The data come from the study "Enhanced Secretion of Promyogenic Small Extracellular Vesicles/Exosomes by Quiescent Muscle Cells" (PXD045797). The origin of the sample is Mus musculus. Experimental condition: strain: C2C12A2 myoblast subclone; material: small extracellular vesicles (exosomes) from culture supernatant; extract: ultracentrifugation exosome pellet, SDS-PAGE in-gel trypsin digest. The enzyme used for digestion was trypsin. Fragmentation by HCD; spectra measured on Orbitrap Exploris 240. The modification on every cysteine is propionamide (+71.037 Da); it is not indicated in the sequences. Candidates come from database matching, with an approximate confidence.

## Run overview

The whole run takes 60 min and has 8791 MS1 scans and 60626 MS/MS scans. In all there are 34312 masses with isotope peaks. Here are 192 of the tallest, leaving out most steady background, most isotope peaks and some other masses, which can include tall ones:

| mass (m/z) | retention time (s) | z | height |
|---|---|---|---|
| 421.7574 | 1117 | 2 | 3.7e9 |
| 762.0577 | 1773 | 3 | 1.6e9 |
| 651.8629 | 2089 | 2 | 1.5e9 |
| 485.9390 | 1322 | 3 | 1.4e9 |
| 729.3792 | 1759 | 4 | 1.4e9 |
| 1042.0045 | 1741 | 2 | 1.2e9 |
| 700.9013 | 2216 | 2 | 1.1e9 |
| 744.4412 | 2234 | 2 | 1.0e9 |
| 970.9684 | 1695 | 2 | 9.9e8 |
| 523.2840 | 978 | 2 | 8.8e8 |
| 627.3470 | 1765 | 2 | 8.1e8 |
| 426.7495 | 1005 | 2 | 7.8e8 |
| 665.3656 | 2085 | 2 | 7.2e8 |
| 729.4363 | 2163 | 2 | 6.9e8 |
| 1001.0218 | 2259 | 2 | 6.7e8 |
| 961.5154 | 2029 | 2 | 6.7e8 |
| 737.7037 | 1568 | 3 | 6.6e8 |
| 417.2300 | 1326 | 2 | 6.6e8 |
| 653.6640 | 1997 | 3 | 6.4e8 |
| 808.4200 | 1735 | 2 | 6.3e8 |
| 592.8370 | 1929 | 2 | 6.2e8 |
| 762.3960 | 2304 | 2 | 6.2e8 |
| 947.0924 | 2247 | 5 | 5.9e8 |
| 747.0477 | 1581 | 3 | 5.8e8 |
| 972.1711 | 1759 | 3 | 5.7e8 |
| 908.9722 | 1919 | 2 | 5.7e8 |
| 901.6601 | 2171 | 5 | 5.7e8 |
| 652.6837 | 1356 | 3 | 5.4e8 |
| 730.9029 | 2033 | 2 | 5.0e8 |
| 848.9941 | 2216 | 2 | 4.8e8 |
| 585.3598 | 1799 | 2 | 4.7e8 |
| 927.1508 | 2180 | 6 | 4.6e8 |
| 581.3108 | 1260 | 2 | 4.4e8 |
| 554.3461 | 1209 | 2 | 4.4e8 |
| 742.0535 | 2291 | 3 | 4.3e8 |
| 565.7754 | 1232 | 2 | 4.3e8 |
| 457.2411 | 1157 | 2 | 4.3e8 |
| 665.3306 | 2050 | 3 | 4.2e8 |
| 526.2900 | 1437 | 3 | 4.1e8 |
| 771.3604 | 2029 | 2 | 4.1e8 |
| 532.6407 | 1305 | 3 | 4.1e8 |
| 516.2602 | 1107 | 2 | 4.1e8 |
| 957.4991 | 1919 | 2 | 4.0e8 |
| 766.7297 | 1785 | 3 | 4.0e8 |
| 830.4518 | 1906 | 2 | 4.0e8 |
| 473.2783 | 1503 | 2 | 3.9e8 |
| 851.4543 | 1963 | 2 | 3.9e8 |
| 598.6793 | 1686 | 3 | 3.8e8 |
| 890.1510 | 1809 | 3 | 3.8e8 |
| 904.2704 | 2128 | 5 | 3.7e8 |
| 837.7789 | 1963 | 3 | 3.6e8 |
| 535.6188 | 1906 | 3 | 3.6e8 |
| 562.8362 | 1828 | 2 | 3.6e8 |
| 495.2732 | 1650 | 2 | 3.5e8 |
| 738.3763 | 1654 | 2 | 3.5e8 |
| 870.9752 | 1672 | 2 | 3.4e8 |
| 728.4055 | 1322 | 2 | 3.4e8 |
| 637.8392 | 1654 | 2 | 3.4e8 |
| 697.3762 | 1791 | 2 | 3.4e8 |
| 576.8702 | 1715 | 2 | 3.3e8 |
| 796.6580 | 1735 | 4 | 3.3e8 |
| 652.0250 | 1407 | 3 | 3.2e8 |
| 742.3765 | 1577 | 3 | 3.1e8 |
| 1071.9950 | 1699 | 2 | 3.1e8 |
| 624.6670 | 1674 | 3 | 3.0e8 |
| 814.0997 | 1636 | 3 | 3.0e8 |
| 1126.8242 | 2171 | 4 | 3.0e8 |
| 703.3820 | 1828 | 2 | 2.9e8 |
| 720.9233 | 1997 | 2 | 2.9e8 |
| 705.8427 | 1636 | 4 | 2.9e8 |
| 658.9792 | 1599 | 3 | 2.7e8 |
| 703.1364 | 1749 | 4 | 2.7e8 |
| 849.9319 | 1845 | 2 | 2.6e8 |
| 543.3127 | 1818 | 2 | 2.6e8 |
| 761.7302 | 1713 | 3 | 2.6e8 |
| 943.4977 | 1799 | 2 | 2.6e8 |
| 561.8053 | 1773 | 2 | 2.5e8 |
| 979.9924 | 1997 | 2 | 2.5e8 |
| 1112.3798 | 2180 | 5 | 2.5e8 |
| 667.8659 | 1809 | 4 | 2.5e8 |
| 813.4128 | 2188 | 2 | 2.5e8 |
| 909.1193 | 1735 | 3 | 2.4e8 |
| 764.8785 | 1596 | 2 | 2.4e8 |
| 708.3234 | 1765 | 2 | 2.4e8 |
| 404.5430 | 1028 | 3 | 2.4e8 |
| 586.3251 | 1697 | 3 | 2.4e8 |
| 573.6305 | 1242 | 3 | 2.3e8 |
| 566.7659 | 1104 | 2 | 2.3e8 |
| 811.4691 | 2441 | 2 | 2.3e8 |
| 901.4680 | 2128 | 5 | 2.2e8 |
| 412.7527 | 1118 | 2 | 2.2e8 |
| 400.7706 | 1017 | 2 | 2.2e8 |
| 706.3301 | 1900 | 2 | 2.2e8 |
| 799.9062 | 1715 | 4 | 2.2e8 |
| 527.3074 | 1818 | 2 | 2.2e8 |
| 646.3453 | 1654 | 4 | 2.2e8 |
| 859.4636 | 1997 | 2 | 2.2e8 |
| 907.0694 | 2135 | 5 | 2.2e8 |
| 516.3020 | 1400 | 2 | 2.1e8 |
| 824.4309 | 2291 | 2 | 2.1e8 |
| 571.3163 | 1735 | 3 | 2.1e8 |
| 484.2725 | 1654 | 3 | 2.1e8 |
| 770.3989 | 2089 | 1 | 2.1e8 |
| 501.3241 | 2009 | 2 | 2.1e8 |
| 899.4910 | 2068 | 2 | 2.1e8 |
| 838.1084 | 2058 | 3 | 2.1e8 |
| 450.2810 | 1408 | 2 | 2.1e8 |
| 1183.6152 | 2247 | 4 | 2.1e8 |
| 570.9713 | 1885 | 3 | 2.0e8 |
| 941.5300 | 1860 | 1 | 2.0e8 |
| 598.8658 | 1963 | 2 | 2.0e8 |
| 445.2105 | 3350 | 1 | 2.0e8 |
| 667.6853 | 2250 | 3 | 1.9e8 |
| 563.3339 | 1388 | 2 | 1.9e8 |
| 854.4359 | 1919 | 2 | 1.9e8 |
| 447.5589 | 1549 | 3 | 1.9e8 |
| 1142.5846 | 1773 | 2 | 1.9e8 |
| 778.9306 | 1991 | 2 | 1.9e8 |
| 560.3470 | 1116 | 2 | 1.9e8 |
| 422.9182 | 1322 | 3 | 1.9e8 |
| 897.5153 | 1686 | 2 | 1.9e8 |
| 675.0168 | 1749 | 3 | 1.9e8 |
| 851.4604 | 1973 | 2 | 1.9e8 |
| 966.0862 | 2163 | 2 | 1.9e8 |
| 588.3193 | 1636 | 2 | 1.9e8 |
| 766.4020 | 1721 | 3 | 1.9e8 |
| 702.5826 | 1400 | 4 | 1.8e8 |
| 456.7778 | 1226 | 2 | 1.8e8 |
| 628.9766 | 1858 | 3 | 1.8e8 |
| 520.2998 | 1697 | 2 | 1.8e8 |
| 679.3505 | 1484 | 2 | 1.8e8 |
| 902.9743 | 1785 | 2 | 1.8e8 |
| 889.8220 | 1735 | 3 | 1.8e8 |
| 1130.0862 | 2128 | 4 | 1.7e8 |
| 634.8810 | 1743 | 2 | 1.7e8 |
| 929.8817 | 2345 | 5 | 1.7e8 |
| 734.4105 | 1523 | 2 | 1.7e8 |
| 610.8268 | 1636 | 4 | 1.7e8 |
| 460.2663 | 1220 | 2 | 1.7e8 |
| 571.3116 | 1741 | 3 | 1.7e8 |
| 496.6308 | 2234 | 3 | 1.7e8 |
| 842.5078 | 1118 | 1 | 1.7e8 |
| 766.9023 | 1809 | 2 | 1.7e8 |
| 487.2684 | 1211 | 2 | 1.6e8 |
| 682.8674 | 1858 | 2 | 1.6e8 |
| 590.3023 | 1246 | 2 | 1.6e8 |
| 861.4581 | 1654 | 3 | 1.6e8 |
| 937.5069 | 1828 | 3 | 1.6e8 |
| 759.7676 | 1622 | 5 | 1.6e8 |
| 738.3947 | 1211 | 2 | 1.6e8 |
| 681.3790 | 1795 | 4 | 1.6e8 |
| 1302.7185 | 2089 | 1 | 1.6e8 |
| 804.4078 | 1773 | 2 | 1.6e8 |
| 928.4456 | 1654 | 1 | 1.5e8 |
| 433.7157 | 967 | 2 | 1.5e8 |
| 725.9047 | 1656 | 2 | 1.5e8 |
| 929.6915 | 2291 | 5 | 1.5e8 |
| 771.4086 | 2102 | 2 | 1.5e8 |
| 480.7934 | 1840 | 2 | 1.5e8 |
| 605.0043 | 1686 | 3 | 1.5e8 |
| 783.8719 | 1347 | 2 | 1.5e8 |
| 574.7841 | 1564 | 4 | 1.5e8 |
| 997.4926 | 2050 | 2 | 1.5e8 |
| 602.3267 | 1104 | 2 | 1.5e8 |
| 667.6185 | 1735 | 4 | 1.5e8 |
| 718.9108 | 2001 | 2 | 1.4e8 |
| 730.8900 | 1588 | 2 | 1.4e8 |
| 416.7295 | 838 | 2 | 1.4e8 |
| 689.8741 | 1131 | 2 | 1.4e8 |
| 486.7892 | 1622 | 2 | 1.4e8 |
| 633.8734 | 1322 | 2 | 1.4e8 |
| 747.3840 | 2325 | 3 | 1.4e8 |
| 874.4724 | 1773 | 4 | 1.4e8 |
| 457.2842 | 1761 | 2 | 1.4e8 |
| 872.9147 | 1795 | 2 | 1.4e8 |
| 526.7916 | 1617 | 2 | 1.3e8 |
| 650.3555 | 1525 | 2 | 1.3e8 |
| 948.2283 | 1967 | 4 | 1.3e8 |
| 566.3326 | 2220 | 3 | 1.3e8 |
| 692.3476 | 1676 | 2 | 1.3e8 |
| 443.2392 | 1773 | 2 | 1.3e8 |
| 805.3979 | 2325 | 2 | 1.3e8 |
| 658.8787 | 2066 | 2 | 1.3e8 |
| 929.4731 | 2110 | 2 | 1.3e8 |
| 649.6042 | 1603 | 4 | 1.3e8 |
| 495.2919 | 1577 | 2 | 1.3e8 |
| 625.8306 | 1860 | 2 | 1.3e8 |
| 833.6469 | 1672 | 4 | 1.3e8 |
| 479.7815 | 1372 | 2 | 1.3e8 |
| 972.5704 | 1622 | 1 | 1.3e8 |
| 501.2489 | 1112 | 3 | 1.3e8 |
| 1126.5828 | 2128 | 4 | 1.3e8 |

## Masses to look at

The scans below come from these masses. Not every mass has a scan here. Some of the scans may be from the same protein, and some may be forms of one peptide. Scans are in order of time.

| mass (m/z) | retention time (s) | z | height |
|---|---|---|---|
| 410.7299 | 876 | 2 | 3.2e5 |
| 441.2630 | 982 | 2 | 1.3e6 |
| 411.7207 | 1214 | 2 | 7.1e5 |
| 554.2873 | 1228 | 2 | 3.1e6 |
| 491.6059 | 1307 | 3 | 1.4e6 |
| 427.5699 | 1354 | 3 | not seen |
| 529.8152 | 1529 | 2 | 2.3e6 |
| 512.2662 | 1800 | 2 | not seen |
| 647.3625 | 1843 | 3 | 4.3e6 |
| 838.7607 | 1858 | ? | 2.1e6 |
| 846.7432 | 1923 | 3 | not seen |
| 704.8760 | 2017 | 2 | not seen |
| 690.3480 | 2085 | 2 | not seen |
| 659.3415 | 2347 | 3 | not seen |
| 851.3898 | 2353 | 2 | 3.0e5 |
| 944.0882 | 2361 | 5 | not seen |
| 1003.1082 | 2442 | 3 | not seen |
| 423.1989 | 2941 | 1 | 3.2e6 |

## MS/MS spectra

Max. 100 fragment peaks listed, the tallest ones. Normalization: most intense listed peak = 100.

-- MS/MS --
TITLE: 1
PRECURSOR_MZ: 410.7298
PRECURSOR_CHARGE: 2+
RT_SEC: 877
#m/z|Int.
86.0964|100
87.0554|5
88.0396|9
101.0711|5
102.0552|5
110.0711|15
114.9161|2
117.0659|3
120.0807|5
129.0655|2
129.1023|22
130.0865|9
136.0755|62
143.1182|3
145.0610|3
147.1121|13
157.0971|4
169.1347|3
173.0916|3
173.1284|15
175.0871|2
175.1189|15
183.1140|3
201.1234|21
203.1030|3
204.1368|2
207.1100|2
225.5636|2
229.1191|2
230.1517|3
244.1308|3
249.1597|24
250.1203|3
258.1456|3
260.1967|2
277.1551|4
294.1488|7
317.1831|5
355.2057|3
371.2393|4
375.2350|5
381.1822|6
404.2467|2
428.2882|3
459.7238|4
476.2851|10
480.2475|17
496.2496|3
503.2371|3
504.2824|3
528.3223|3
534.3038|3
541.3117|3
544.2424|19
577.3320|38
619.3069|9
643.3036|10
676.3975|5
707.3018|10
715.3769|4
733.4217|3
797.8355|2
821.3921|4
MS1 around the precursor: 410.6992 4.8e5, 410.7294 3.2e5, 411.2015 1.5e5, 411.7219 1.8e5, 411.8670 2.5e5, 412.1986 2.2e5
Call: SGLSTVTR, secure, 99%
Protein: Kinocilin (Kncn, Q307W7)
Labelled peaks: 86.0964 = imm. L/I, 117.0659 = a2, 145.0610 = b2, 175.1189 = y1, 230.1517 = a3, 258.1456 = b3, 375.2350 = y3, 476.2851 = y4, 676.3975 = y6, 733.4217 = y7

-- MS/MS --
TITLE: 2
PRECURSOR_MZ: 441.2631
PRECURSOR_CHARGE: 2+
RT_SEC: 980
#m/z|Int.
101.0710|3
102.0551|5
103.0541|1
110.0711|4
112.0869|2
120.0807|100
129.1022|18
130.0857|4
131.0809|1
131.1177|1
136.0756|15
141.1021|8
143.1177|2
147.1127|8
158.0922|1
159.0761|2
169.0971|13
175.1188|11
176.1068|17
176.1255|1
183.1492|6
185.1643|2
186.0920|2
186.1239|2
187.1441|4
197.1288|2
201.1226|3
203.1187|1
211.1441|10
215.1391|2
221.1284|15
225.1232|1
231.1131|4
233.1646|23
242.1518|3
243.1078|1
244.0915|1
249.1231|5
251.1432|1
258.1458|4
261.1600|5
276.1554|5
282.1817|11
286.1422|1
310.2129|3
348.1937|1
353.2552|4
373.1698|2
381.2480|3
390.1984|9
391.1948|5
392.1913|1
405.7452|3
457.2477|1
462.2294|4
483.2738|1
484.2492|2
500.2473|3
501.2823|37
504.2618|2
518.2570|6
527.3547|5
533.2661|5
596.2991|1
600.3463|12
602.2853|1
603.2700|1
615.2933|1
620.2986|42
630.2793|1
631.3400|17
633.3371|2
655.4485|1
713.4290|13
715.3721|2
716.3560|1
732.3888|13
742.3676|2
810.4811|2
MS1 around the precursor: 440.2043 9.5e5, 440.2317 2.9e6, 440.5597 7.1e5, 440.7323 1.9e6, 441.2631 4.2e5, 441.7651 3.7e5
Call: APLVPTQR, secure, 98%
Protein: Podoplanin (Pdpn, Q62011)
Labelled peaks: 101.0710 = imm. Q, 112.0869 = imm. R-NH3, 141.1021 = a2, 158.0922 = y1-NH3, 169.0971 = b2, 175.1188 = y1, 251.1432 = y4^2+, 282.1817 = b3, 310.2129 = internal PLV, 353.2552 = a4, 381.2480 = b4, 405.7452 = y7^2+, 483.2738 = y4-H2O, 484.2492 = y4-NH3, 501.2823 = y4, 600.3463 = y5, 713.4290 = y6, 810.4811 = y7
Further peaks fit a co-eluting peptide: FTLQNEK/2 at m/z 440.23, with 147.1127 = y1, 249.1231 = b2, 276.1554 = y2, 390.1984 = y3, 518.2570 = y4, 631.3400 = y5, 732.3888 = y6

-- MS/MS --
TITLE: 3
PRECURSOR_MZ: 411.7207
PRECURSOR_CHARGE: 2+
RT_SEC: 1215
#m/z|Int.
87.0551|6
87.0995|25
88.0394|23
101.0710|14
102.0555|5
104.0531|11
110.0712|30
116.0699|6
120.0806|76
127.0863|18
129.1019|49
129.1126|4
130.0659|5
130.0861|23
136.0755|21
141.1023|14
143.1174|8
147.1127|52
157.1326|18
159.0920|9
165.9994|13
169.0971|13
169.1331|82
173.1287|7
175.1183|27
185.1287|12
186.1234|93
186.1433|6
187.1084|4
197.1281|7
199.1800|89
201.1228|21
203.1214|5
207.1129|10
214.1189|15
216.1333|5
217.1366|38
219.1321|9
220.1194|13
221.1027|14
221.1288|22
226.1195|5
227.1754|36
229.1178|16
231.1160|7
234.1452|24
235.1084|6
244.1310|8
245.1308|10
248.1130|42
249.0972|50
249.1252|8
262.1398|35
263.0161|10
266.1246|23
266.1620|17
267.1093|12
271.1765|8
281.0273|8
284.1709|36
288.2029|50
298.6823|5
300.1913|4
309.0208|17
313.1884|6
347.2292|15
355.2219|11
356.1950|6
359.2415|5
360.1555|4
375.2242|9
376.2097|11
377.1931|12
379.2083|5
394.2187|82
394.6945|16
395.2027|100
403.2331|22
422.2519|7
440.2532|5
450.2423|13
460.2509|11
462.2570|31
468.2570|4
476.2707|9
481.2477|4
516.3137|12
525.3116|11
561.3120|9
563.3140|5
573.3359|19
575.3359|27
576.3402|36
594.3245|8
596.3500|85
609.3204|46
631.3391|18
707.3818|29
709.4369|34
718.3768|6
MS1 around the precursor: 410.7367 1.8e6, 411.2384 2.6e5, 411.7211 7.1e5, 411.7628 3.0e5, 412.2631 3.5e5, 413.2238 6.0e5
Call: NVFSIDK, secure, 98%
Protein: Cadherin-15 (Cdh15, P33146)
Labelled peaks: 87.0551 = a1, 88.0394 = imm. D, 120.0806 = imm. F, 129.1019 = y1-H2O, 130.0861 = y1-NH3, 147.1127 = y1, 186.1234 = a2, 214.1189 = b2, 244.1310 = y2-H2O, 262.1398 = y2, 375.2242 = y3, 462.2570 = y4, 609.3204 = y5

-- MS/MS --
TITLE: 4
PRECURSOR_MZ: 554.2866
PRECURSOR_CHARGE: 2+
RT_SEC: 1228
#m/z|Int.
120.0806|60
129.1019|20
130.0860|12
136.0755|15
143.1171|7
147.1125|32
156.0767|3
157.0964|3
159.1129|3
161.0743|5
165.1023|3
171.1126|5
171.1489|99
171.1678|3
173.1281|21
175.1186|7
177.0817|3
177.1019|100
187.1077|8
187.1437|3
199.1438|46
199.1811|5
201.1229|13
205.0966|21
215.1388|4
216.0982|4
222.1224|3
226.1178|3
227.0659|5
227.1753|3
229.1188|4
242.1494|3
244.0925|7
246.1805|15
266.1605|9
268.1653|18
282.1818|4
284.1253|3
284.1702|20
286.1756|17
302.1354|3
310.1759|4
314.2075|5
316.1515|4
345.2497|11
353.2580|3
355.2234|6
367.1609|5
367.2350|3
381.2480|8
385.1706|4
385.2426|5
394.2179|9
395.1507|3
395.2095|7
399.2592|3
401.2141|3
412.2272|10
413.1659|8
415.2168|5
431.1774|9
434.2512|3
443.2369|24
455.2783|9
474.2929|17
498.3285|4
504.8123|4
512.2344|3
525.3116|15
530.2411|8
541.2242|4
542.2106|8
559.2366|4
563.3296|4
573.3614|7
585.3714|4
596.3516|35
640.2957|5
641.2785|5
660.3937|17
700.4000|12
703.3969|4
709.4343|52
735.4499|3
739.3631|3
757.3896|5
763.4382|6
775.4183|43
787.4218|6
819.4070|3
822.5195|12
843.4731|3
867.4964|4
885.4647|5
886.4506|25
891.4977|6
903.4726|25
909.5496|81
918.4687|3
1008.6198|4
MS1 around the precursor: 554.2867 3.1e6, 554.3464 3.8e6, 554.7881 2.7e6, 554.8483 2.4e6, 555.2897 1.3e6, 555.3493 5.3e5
Call: GFQDSVEVVK, secure, 99%
Protein: Keratinocyte-associated transmembrane protein 2 (Kct2, Q8K201) (or a close relative)
Labelled peaks: 120.0806 = imm. F, 129.1019 = y1-H2O, 130.0860 = y1-NH3, 147.1125 = y1, 177.1019 = a2, 205.0966 = b2, 246.1805 = y2, 284.1253 = internal DSV-H2O, 302.1354 = internal DSV, 316.1515 = internal SVE, 345.2497 = y3, 415.2168 = internal SVEV, 431.1774 = internal DSVE, 443.2369 = y8-H2O^2+, 474.2929 = y4, 573.3614 = y5, 660.3937 = y6, 775.4183 = y7, 885.4647 = y8-H2O, 886.4506 = y8-NH3, 903.4726 = y8
Further peaks fit a co-eluting peptide: VVSILAIQHK/2 at m/z 554.35, with 199.1438 = b2, 284.1702 = y2, 286.1756 = b3, 399.2592 = b4, 412.2272 = y3, 525.3116 = y4, 596.3516 = y5, 709.4343 = y6, 822.5195 = y7, 909.5496 = y8, 1008.6198 = y9

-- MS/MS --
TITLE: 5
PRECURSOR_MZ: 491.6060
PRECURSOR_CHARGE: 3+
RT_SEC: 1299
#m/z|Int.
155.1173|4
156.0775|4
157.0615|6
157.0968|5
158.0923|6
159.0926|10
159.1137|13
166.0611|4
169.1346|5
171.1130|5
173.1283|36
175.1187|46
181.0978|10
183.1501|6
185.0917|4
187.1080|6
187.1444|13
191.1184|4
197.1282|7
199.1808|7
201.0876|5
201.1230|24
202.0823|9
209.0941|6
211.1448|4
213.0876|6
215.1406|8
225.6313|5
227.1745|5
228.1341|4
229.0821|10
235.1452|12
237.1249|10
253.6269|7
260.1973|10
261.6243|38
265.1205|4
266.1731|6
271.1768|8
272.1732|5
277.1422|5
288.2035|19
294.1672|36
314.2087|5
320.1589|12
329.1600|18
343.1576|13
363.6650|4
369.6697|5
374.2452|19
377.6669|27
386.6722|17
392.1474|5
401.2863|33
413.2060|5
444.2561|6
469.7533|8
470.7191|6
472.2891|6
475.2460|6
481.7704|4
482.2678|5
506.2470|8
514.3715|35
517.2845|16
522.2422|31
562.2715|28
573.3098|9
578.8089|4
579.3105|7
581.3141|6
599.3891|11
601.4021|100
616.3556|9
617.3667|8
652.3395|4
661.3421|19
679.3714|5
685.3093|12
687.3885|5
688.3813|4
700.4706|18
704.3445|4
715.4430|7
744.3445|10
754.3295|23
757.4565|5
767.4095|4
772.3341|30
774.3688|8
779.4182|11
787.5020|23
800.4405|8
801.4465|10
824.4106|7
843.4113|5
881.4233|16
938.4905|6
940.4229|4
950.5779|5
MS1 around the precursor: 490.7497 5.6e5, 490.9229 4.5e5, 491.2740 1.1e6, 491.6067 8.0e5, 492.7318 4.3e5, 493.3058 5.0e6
Call: unidentified
Several fragments fit a peptide of similar m/z: VGYVSGWGR/2 at m/z 490.75, with 157.0968 = b2, 175.1187 = y1, 320.1589 = b3, 562.2715 = y5, 661.3421 = y6, 824.4106 = y7, 881.4233 = y8

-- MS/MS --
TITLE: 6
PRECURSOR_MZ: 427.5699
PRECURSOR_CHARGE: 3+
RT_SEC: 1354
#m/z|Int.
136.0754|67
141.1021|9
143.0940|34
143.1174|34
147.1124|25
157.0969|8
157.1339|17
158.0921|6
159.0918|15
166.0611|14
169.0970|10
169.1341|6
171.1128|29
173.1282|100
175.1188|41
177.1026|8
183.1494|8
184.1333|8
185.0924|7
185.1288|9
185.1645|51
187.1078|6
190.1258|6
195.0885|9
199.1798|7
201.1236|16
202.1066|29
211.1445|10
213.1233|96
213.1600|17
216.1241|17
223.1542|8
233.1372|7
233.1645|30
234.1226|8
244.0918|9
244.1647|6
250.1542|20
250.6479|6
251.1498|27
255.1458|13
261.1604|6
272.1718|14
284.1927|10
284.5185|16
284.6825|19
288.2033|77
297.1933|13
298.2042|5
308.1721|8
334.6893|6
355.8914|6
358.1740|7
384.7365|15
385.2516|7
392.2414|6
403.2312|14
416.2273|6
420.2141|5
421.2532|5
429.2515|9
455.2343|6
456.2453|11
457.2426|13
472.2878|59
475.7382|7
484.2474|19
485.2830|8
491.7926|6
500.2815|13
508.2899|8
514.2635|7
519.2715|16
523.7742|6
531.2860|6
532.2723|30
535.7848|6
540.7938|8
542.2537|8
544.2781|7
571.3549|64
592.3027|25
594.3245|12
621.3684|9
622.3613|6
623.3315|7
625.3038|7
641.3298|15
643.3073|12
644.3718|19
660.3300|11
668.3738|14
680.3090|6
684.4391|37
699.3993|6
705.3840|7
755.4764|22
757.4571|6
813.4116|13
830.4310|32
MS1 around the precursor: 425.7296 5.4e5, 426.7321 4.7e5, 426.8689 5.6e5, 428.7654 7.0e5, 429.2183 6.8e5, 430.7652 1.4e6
Call: SLLHGLQEDLR, secure, 99%
Protein: Cadherin-15 (Cdh15, P33146)
Labelled peaks: 158.0921 = y1-NH3, 173.1282 = a2, 175.1188 = y1, 201.1236 = b2, 288.2033 = y2, 308.1721 = internal LHG, 403.2312 = y3, 421.2532 = internal LLHG, 475.7382 = y8-NH3^2+, 484.2474 = y8^2+, 508.2899 = b5, 514.2635 = y4-H2O, 532.2723 = y4, 540.7938 = y9^2+, 621.3684 = b6, 643.3073 = y5-NH3, 660.3300 = y5, 813.4116 = y7-NH3, 830.4310 = y7

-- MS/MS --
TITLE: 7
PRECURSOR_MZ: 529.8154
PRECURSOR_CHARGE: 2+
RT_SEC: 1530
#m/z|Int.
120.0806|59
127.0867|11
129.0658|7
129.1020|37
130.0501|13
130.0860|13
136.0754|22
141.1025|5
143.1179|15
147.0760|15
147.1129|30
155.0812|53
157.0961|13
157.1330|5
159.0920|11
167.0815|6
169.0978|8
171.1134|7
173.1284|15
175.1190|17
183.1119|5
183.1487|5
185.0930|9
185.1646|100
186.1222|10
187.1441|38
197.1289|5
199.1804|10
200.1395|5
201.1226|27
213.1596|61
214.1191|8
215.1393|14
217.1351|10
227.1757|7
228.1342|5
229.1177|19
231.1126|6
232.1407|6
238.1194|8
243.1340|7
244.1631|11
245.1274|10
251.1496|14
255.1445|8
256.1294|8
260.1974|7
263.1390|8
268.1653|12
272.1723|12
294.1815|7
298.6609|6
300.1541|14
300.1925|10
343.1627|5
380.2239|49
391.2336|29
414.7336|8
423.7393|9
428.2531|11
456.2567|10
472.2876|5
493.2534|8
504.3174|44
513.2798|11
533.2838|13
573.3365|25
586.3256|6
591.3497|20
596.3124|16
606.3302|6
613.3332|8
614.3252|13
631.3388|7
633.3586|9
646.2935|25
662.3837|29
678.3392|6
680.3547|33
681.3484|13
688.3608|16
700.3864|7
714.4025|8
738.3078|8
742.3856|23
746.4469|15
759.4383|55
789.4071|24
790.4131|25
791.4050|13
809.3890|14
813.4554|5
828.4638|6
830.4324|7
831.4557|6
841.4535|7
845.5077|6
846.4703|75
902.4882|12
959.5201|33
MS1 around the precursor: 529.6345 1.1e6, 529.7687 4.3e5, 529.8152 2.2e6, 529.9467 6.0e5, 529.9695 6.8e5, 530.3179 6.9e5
Call: VLSPASPFLK, secure, 99%
Protein: Cadherin-15 (Cdh15, P33146)
Labelled peaks: 120.0806 = imm. F, 129.1020 = y1-H2O, 130.0860 = y1-NH3, 147.1129 = y1, 185.1646 = a2, 213.1596 = b2, 238.1194 = internal SPA-H2O, 256.1294 = internal SPA, 260.1974 = y2, 300.1925 = b3, 343.1627 = internal SPAS, 380.2239 = y7^2+, 414.7336 = y8-H2O^2+, 423.7393 = y8^2+, 504.3174 = y4, 573.3365 = y5-H2O, 591.3497 = y5, 613.3332 = internal PASPFL, 662.3837 = y6, 759.4383 = y7, 828.4638 = y8-H2O, 846.4703 = y8
Further peaks fit a co-eluting peptide: RVAEGTQVLELPFK/3 at m/z 529.63, with 294.1815 = y2, 391.2336 = y3, 456.2567 = b4, 513.2798 = b5, 614.3252 = b6, 633.3586 = y5, 742.3856 = b7, 746.4469 = y6, 841.4535 = b8, 845.5077 = y7

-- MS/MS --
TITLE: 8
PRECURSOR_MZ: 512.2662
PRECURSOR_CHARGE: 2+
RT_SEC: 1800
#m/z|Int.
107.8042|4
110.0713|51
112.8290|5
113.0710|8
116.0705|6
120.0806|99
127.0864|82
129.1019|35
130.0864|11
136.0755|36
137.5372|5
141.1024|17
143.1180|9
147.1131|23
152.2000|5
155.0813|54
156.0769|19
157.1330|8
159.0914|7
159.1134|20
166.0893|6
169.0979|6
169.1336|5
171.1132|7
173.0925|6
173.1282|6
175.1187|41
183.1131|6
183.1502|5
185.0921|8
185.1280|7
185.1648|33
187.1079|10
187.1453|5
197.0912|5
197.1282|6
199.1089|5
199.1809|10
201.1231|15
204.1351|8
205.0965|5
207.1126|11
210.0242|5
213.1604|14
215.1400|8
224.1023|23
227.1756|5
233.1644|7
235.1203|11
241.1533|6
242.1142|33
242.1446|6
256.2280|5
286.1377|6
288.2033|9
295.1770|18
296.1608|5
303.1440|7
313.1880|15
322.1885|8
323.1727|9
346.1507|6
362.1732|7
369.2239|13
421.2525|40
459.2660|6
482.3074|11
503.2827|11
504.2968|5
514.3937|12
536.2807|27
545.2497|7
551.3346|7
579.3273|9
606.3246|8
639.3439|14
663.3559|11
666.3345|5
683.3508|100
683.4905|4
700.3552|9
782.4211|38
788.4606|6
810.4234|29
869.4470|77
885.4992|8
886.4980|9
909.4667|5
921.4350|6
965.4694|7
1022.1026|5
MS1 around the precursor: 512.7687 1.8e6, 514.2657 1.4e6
Call: GPSVFDVFR, secure, 99%
Protein: Neutral alpha-glucosidase AB (Ganab, Q8BHN3)
Labelled peaks: 120.0806 = imm. F, 127.0864 = a2, 155.0813 = b2, 159.1134 = internal SV-CO, 169.0979 = internal SV-H2O, 175.1187 = y1, 185.0921 = internal PS, 187.1079 = internal SV, 224.1023 = b3-H2O, 242.1142 = b3, 322.1885 = y2, 323.1727 = b4-H2O, 362.1732 = internal VFD, 421.2525 = y3, 536.2807 = y4, 666.3345 = y5-NH3, 683.3508 = y5, 782.4211 = y6, 869.4470 = y7

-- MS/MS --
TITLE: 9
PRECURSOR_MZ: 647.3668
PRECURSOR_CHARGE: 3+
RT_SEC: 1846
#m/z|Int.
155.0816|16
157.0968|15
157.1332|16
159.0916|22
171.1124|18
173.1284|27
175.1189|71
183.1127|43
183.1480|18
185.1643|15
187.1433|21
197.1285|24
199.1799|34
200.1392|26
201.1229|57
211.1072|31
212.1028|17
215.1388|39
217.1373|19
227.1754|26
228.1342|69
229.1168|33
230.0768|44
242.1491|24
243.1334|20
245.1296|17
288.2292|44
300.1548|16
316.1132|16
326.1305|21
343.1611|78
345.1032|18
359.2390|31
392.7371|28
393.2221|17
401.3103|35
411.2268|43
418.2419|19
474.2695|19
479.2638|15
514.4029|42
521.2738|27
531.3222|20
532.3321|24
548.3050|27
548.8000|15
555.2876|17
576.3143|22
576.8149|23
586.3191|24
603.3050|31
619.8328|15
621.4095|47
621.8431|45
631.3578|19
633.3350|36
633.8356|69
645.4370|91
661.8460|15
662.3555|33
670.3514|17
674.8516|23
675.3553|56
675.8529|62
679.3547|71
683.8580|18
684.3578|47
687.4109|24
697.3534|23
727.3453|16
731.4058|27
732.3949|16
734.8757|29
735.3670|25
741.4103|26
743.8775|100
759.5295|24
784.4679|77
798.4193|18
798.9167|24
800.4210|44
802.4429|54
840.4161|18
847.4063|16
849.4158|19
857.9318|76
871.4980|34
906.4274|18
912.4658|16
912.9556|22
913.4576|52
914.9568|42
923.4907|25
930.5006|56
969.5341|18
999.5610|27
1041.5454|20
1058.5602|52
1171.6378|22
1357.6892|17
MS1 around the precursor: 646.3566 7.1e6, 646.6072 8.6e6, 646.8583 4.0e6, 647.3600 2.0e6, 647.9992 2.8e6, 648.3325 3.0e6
Call: ELTGSNLLLQSPGVLTAAR, probable, 90%
Protein: Protein EVI2A (Evi2a, P20934)
Labelled peaks: 175.1189 = y1, 215.1388 = a2, 243.1334 = b2, 392.7371 = y8^2+, 418.2419 = y4, 531.3222 = y5, 548.3050 = y11-NH3^2+, 687.4109 = y7, 697.3534 = b7-H2O, 784.4679 = y8, 871.4980 = y9, 999.5610 = y10
Further peaks fit a co-eluting peptide: LNDLEDALQQAKEDLAR/3 at m/z 648.00, with 228.1342 = b2, 343.1611 = b3, 359.2390 = y3, 474.2695 = y4, 603.3050 = y5, 731.4058 = y6, 802.4429 = y7, 930.5006 = y8, 1058.5602 = y9, 1171.6378 = y10

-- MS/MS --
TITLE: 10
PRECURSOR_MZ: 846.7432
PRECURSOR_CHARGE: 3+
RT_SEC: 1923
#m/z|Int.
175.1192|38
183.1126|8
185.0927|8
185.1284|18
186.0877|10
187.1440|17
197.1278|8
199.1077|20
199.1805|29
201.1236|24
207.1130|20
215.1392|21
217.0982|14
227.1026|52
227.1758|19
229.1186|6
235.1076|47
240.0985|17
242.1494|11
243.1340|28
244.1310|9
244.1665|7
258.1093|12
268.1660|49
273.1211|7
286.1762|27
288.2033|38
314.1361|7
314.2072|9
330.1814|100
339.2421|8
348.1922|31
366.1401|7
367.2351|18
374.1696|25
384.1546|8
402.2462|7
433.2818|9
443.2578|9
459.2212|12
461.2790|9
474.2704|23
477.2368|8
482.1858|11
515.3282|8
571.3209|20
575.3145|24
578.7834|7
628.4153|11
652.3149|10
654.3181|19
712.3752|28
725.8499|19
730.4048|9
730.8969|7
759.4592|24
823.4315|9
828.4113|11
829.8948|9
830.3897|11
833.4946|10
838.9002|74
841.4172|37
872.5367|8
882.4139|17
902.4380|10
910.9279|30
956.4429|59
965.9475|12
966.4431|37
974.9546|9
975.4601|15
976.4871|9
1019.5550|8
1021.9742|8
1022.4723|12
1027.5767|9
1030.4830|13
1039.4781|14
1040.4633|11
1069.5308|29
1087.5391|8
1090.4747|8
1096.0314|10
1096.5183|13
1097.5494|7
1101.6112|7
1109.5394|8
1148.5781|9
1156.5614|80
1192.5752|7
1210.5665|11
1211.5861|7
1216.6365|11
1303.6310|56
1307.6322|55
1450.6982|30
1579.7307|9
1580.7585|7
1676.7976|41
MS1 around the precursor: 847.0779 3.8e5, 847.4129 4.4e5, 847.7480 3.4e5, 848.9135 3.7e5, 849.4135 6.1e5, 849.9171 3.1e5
Call: FSILEQGSPEFFSIDEHTGEIR, secure, 99%
Protein: Cadherin-15 (Cdh15, P33146)
Labelled peaks: 175.1192 = y1, 183.1126 = internal SI-H2O, 185.0927 = internal SP, 186.0877 = internal QG, 199.1077 = internal PE-CO, 199.1805 = internal IL-CO, 201.1236 = internal SI, 207.1130 = a2, 215.1392 = internal LE-CO, 217.0982 = b2-H2O, 227.1026 = internal PE, 227.1758 = internal IL, 229.1186 = internal ID, 235.1076 = b2, 240.0985 = internal EQ-H2O, 243.1340 = internal LE, 258.1093 = internal EQ, 273.1211 = internal QGS, 288.2033 = y2, 314.1361 = internal SPE, 314.2072 = internal SIL, 330.1814 = b3-H2O, 348.1922 = b3, 374.1696 = internal PEF, 433.2818 = a4, 461.2790 = b4, 474.2704 = y4, 575.3145 = y5, 578.7834 = y10^2+, 652.3149 = y11^2+, 712.3752 = y6, 725.8499 = y12^2+, 829.8948 = y14-H2O^2+, 830.3897 = y14-NH3^2+, 838.9002 = y14^2+, 841.4172 = y7, 882.4139 = y15^2+, 910.9279 = y16^2+, 956.4429 = y8, 965.9475 = y17-H2O^2+, 966.4431 = y17-NH3^2+, 974.9546 = y17^2+, 975.4601 = y17^2+ 13C, 1030.4830 = y18-H2O^2+, 1039.4781 = y18^2+, 1069.5308 = y9, 1096.0314 = y19^2+, 1156.5614 = y10, 1303.6310 = y11, 1450.6982 = y12, 1579.7307 = y13, 1676.7976 = y14

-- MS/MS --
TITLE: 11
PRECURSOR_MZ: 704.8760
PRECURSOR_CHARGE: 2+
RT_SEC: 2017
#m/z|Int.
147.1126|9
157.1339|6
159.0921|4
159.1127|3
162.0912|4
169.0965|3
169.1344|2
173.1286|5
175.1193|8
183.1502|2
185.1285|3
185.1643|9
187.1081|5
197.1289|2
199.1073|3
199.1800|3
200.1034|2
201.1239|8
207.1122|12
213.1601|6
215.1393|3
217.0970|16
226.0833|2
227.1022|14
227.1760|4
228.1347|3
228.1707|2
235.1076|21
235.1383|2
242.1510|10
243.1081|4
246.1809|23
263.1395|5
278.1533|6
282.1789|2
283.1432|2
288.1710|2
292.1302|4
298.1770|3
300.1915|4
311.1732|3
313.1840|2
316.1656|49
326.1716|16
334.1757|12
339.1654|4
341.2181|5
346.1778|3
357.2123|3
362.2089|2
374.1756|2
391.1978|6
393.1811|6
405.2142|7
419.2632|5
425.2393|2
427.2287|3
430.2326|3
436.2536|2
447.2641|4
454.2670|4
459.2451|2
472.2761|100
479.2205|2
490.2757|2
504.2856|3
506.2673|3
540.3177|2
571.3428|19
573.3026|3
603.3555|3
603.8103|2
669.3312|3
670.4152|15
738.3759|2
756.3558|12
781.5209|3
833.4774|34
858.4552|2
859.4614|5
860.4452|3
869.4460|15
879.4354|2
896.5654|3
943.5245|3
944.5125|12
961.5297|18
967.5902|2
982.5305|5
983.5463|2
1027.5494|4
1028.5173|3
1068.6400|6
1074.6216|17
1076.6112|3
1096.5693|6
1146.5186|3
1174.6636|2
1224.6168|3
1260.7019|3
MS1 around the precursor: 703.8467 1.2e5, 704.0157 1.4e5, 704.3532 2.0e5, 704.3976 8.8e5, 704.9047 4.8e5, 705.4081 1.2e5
Call: LAQNILSYLDMK, probable, 90%
Protein: BAG family molecular chaperone regulator 5 (Bag5, Q8CI32)
Labelled peaks: 147.1126 = y1, 157.1339 = a2, 185.1285 = b2, 278.1533 = y2, 313.1840 = b3, 393.1811 = y3, 427.2287 = b4, 506.2673 = y4, 540.3177 = b5, 603.8103 = y10-H2O^2+, 669.3312 = y5, 756.3558 = y6, 869.4460 = y7, 982.5305 = y8, 1096.5693 = y9, 1224.6168 = y10
Further peaks fit a co-eluting peptide: FSVLQYVVPEVK/2 at m/z 704.40, with 235.1076 = b2, 246.1809 = y2, 334.1757 = b3, 472.2761 = y4, 571.3428 = y5, 670.4152 = y6, 833.4774 = y7, 961.5297 = y8, 1074.6216 = y9

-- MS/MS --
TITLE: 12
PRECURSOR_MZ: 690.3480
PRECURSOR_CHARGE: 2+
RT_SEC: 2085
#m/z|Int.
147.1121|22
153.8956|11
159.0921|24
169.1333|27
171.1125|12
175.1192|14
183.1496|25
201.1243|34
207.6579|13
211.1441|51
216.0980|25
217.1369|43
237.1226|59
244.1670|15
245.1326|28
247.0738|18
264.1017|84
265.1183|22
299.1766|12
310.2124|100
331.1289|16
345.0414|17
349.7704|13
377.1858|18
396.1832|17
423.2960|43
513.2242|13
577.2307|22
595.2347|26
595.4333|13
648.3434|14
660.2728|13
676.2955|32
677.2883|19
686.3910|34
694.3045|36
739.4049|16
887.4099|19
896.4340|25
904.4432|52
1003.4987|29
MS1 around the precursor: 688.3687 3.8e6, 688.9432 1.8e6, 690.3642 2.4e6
Call: TYNTDVPLVLMN, secure, 99%
Protein: UTP--glucose-1-phosphate uridylyltransferase (Ugp2, Q91ZJ5)
Labelled peaks: 183.1496 = internal PL-CO, 211.1441 = internal PL, 216.0980 = internal NT, 217.1369 = internal LM-CO, 237.1226 = a2, 245.1326 = internal LM, 247.0738 = y2-NH3, 264.1017 = y2, 265.1183 = b2, 310.2124 = internal VPL, 377.1858 = y3, 423.2960 = internal PLVL, 577.2307 = b5-H2O, 595.2347 = b5, 676.2955 = b6-H2O, 686.3910 = y6, 694.3045 = b6, 887.4099 = b8-NH3, 904.4432 = b8

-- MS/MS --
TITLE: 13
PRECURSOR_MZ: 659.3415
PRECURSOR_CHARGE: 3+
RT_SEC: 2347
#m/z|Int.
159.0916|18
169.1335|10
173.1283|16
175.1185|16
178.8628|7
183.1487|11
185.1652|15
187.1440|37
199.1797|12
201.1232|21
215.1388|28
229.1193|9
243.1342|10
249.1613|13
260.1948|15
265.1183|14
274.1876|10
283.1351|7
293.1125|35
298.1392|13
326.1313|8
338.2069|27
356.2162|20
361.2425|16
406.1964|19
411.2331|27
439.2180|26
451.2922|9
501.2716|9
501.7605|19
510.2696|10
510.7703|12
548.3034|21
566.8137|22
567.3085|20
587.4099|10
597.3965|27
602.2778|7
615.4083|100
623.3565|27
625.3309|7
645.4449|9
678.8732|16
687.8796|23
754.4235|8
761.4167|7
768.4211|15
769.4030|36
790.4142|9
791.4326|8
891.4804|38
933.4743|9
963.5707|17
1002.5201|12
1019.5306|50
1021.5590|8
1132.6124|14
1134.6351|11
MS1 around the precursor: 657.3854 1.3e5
Call: (-17.03)-QDVIYELIQTELHHVR, probable, 90%
Protein: Rho guanine nucleotide exchange factor 2 (Arhgef2, Q60875)
Labelled peaks: 175.1185 = y1, 274.1876 = y2, 298.1392 = a3, 326.1313 = b3, 338.2069 = internal ELI-H2O, 356.2162 = internal ELI, 406.1964 = internal IYE, 439.2180 = b4, 501.2716 = y8-H2O^2+, 501.7605 = y8-NH3^2+, 510.2696 = y8^2+, 510.7703 = y8^2+ 13C, 548.3034 = y4, 566.8137 = y9^2+, 602.2778 = b5, 623.3565 = y10^2+, 678.8732 = y11-H2O^2+, 687.8796 = y11^2+, 769.4030 = y12^2+, 891.4804 = y7, 1002.5201 = y8-NH3, 1019.5306 = y8, 1132.6124 = y9

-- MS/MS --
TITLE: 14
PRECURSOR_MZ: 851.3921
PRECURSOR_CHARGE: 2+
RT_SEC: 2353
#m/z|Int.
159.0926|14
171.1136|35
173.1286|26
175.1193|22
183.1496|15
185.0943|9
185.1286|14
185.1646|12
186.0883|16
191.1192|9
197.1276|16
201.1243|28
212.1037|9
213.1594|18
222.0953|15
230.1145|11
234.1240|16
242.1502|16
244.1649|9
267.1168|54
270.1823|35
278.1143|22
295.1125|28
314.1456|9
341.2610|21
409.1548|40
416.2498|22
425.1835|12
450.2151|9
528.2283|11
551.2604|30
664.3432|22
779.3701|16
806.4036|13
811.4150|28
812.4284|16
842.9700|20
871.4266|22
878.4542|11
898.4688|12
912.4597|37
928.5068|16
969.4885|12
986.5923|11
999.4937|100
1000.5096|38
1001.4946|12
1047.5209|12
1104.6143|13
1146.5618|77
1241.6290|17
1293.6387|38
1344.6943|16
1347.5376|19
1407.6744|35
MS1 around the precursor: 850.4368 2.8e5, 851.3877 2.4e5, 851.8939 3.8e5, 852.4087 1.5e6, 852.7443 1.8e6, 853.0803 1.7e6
Call: MYNFFSTFITSGMR, secure, 99%
Protein: Phospholipid transfer protein (Pltp, P55065)
Labelled peaks: 175.1193 = y1, 267.1168 = a2, 278.1143 = internal YN, 295.1125 = b2, 409.1548 = b3, 425.1835 = internal YNF, 450.2151 = y4, 551.2604 = y5, 664.3432 = y6, 811.4150 = y7, 912.4597 = y8, 999.4937 = y9, 1146.5618 = y10, 1293.6387 = y11, 1407.6744 = y12

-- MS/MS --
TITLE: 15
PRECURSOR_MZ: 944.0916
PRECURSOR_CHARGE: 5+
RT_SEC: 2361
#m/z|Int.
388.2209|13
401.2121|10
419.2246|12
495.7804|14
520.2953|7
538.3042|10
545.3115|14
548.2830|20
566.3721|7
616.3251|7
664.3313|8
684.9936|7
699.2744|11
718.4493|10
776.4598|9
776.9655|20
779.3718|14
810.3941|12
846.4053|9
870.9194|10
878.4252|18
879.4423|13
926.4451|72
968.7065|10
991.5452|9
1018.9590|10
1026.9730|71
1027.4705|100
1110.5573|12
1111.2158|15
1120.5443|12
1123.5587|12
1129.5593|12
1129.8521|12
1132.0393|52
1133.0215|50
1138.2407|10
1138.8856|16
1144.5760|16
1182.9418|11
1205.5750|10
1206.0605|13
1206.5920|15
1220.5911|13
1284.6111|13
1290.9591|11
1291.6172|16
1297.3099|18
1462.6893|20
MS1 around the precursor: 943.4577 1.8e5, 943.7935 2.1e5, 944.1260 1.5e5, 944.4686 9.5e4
Call: no reliable match

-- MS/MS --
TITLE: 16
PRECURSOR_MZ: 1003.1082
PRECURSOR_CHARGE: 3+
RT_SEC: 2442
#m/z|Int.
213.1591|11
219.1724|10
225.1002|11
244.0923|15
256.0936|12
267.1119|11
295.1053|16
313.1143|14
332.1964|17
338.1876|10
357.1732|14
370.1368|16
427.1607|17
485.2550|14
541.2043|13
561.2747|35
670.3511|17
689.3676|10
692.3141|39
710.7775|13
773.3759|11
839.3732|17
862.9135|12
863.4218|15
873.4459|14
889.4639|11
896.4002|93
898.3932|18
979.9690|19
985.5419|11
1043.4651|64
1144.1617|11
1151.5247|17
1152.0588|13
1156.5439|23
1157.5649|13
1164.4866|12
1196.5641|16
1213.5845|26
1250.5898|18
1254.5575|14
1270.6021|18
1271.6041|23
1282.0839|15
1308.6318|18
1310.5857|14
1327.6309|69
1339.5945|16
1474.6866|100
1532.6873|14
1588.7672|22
Call: EGSGGGGGM(+15.99)DDIFSHIFGGGLFGFMGNQSR, secure, 99%
Protein: DnaJ homolog subfamily A member 2 (Dnaja2, Q9QYJ0)
Labelled peaks: 225.1002 = internal SH, 256.0936 = b3-H2O, 313.1143 = b4-H2O, 370.1368 = b5-H2O, 427.1607 = b6-H2O, 541.2043 = b8-H2O, 561.2747 = y5, 692.3141 = y6, 710.7775 = b15^2+, 839.3732 = y7, 862.9135 = y16^2+, 863.4218 = y16^2+ 13C, 896.4002 = y8, 979.9690 = y18^2+, 1043.4651 = y9, 1151.5247 = y21^2+, 1156.5439 = y10, 1196.5641 = y11-NH3, 1213.5845 = y11, 1270.6021 = y12, 1271.6041 = y12 13C, 1282.0839 = y24^2+, 1310.5857 = y25^2+, 1327.6309 = y13, 1474.6866 = y14

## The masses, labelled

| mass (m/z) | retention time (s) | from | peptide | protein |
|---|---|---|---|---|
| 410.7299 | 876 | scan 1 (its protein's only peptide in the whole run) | SGLSTVTR | Kncn (rests on one peptide) |
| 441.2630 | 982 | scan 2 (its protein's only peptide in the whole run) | APLVPTQR | Pdpn (rests on one peptide) |
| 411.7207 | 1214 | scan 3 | NVFSIDK | Cdh15 |
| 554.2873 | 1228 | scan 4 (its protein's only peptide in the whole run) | GFQDSVEVVK | Kct2 (or a close relative) (rests on one peptide) |
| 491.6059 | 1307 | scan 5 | unlabelled | - |
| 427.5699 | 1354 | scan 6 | SLLHGLQEDLR | Cdh15 |
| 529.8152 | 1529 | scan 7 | VLSPASPFLK | Cdh15 |
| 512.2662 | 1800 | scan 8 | GPSVFDVFR | Ganab |
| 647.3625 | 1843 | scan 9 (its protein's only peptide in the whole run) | ELTGSNLLLQSPGVLTAAR | Evi2a (rests on one peptide) |
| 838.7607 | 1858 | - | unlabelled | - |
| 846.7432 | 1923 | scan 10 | FSILEQGSPEFFSIDEHTGEIR | Cdh15 |
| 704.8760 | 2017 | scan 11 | LAQNILSYLDMK | Bag5 |
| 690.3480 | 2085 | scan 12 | TYNTDVPLVLMN | Ugp2 |
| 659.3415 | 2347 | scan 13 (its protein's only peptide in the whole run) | (-17.03)-QDVIYELIQTELHHVR | Arhgef2 (rests on one peptide) |
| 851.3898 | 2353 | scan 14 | MYNFFSTFITSGMR | Pltp |
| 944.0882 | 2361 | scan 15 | unlabelled | - |
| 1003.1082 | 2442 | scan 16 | EGSGGGGGM(+15.99)DDIFSHIFGGGLFGFMGNQSR | Dnaja2 |
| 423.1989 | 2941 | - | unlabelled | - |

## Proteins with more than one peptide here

- Scans 3, 6, 7 and 10: 4 peptides of Cadherin-15 (Cdh15, P33146). These scans cover residues 92-98, 190-211, 435-444 and 637-647 of its 784 residues.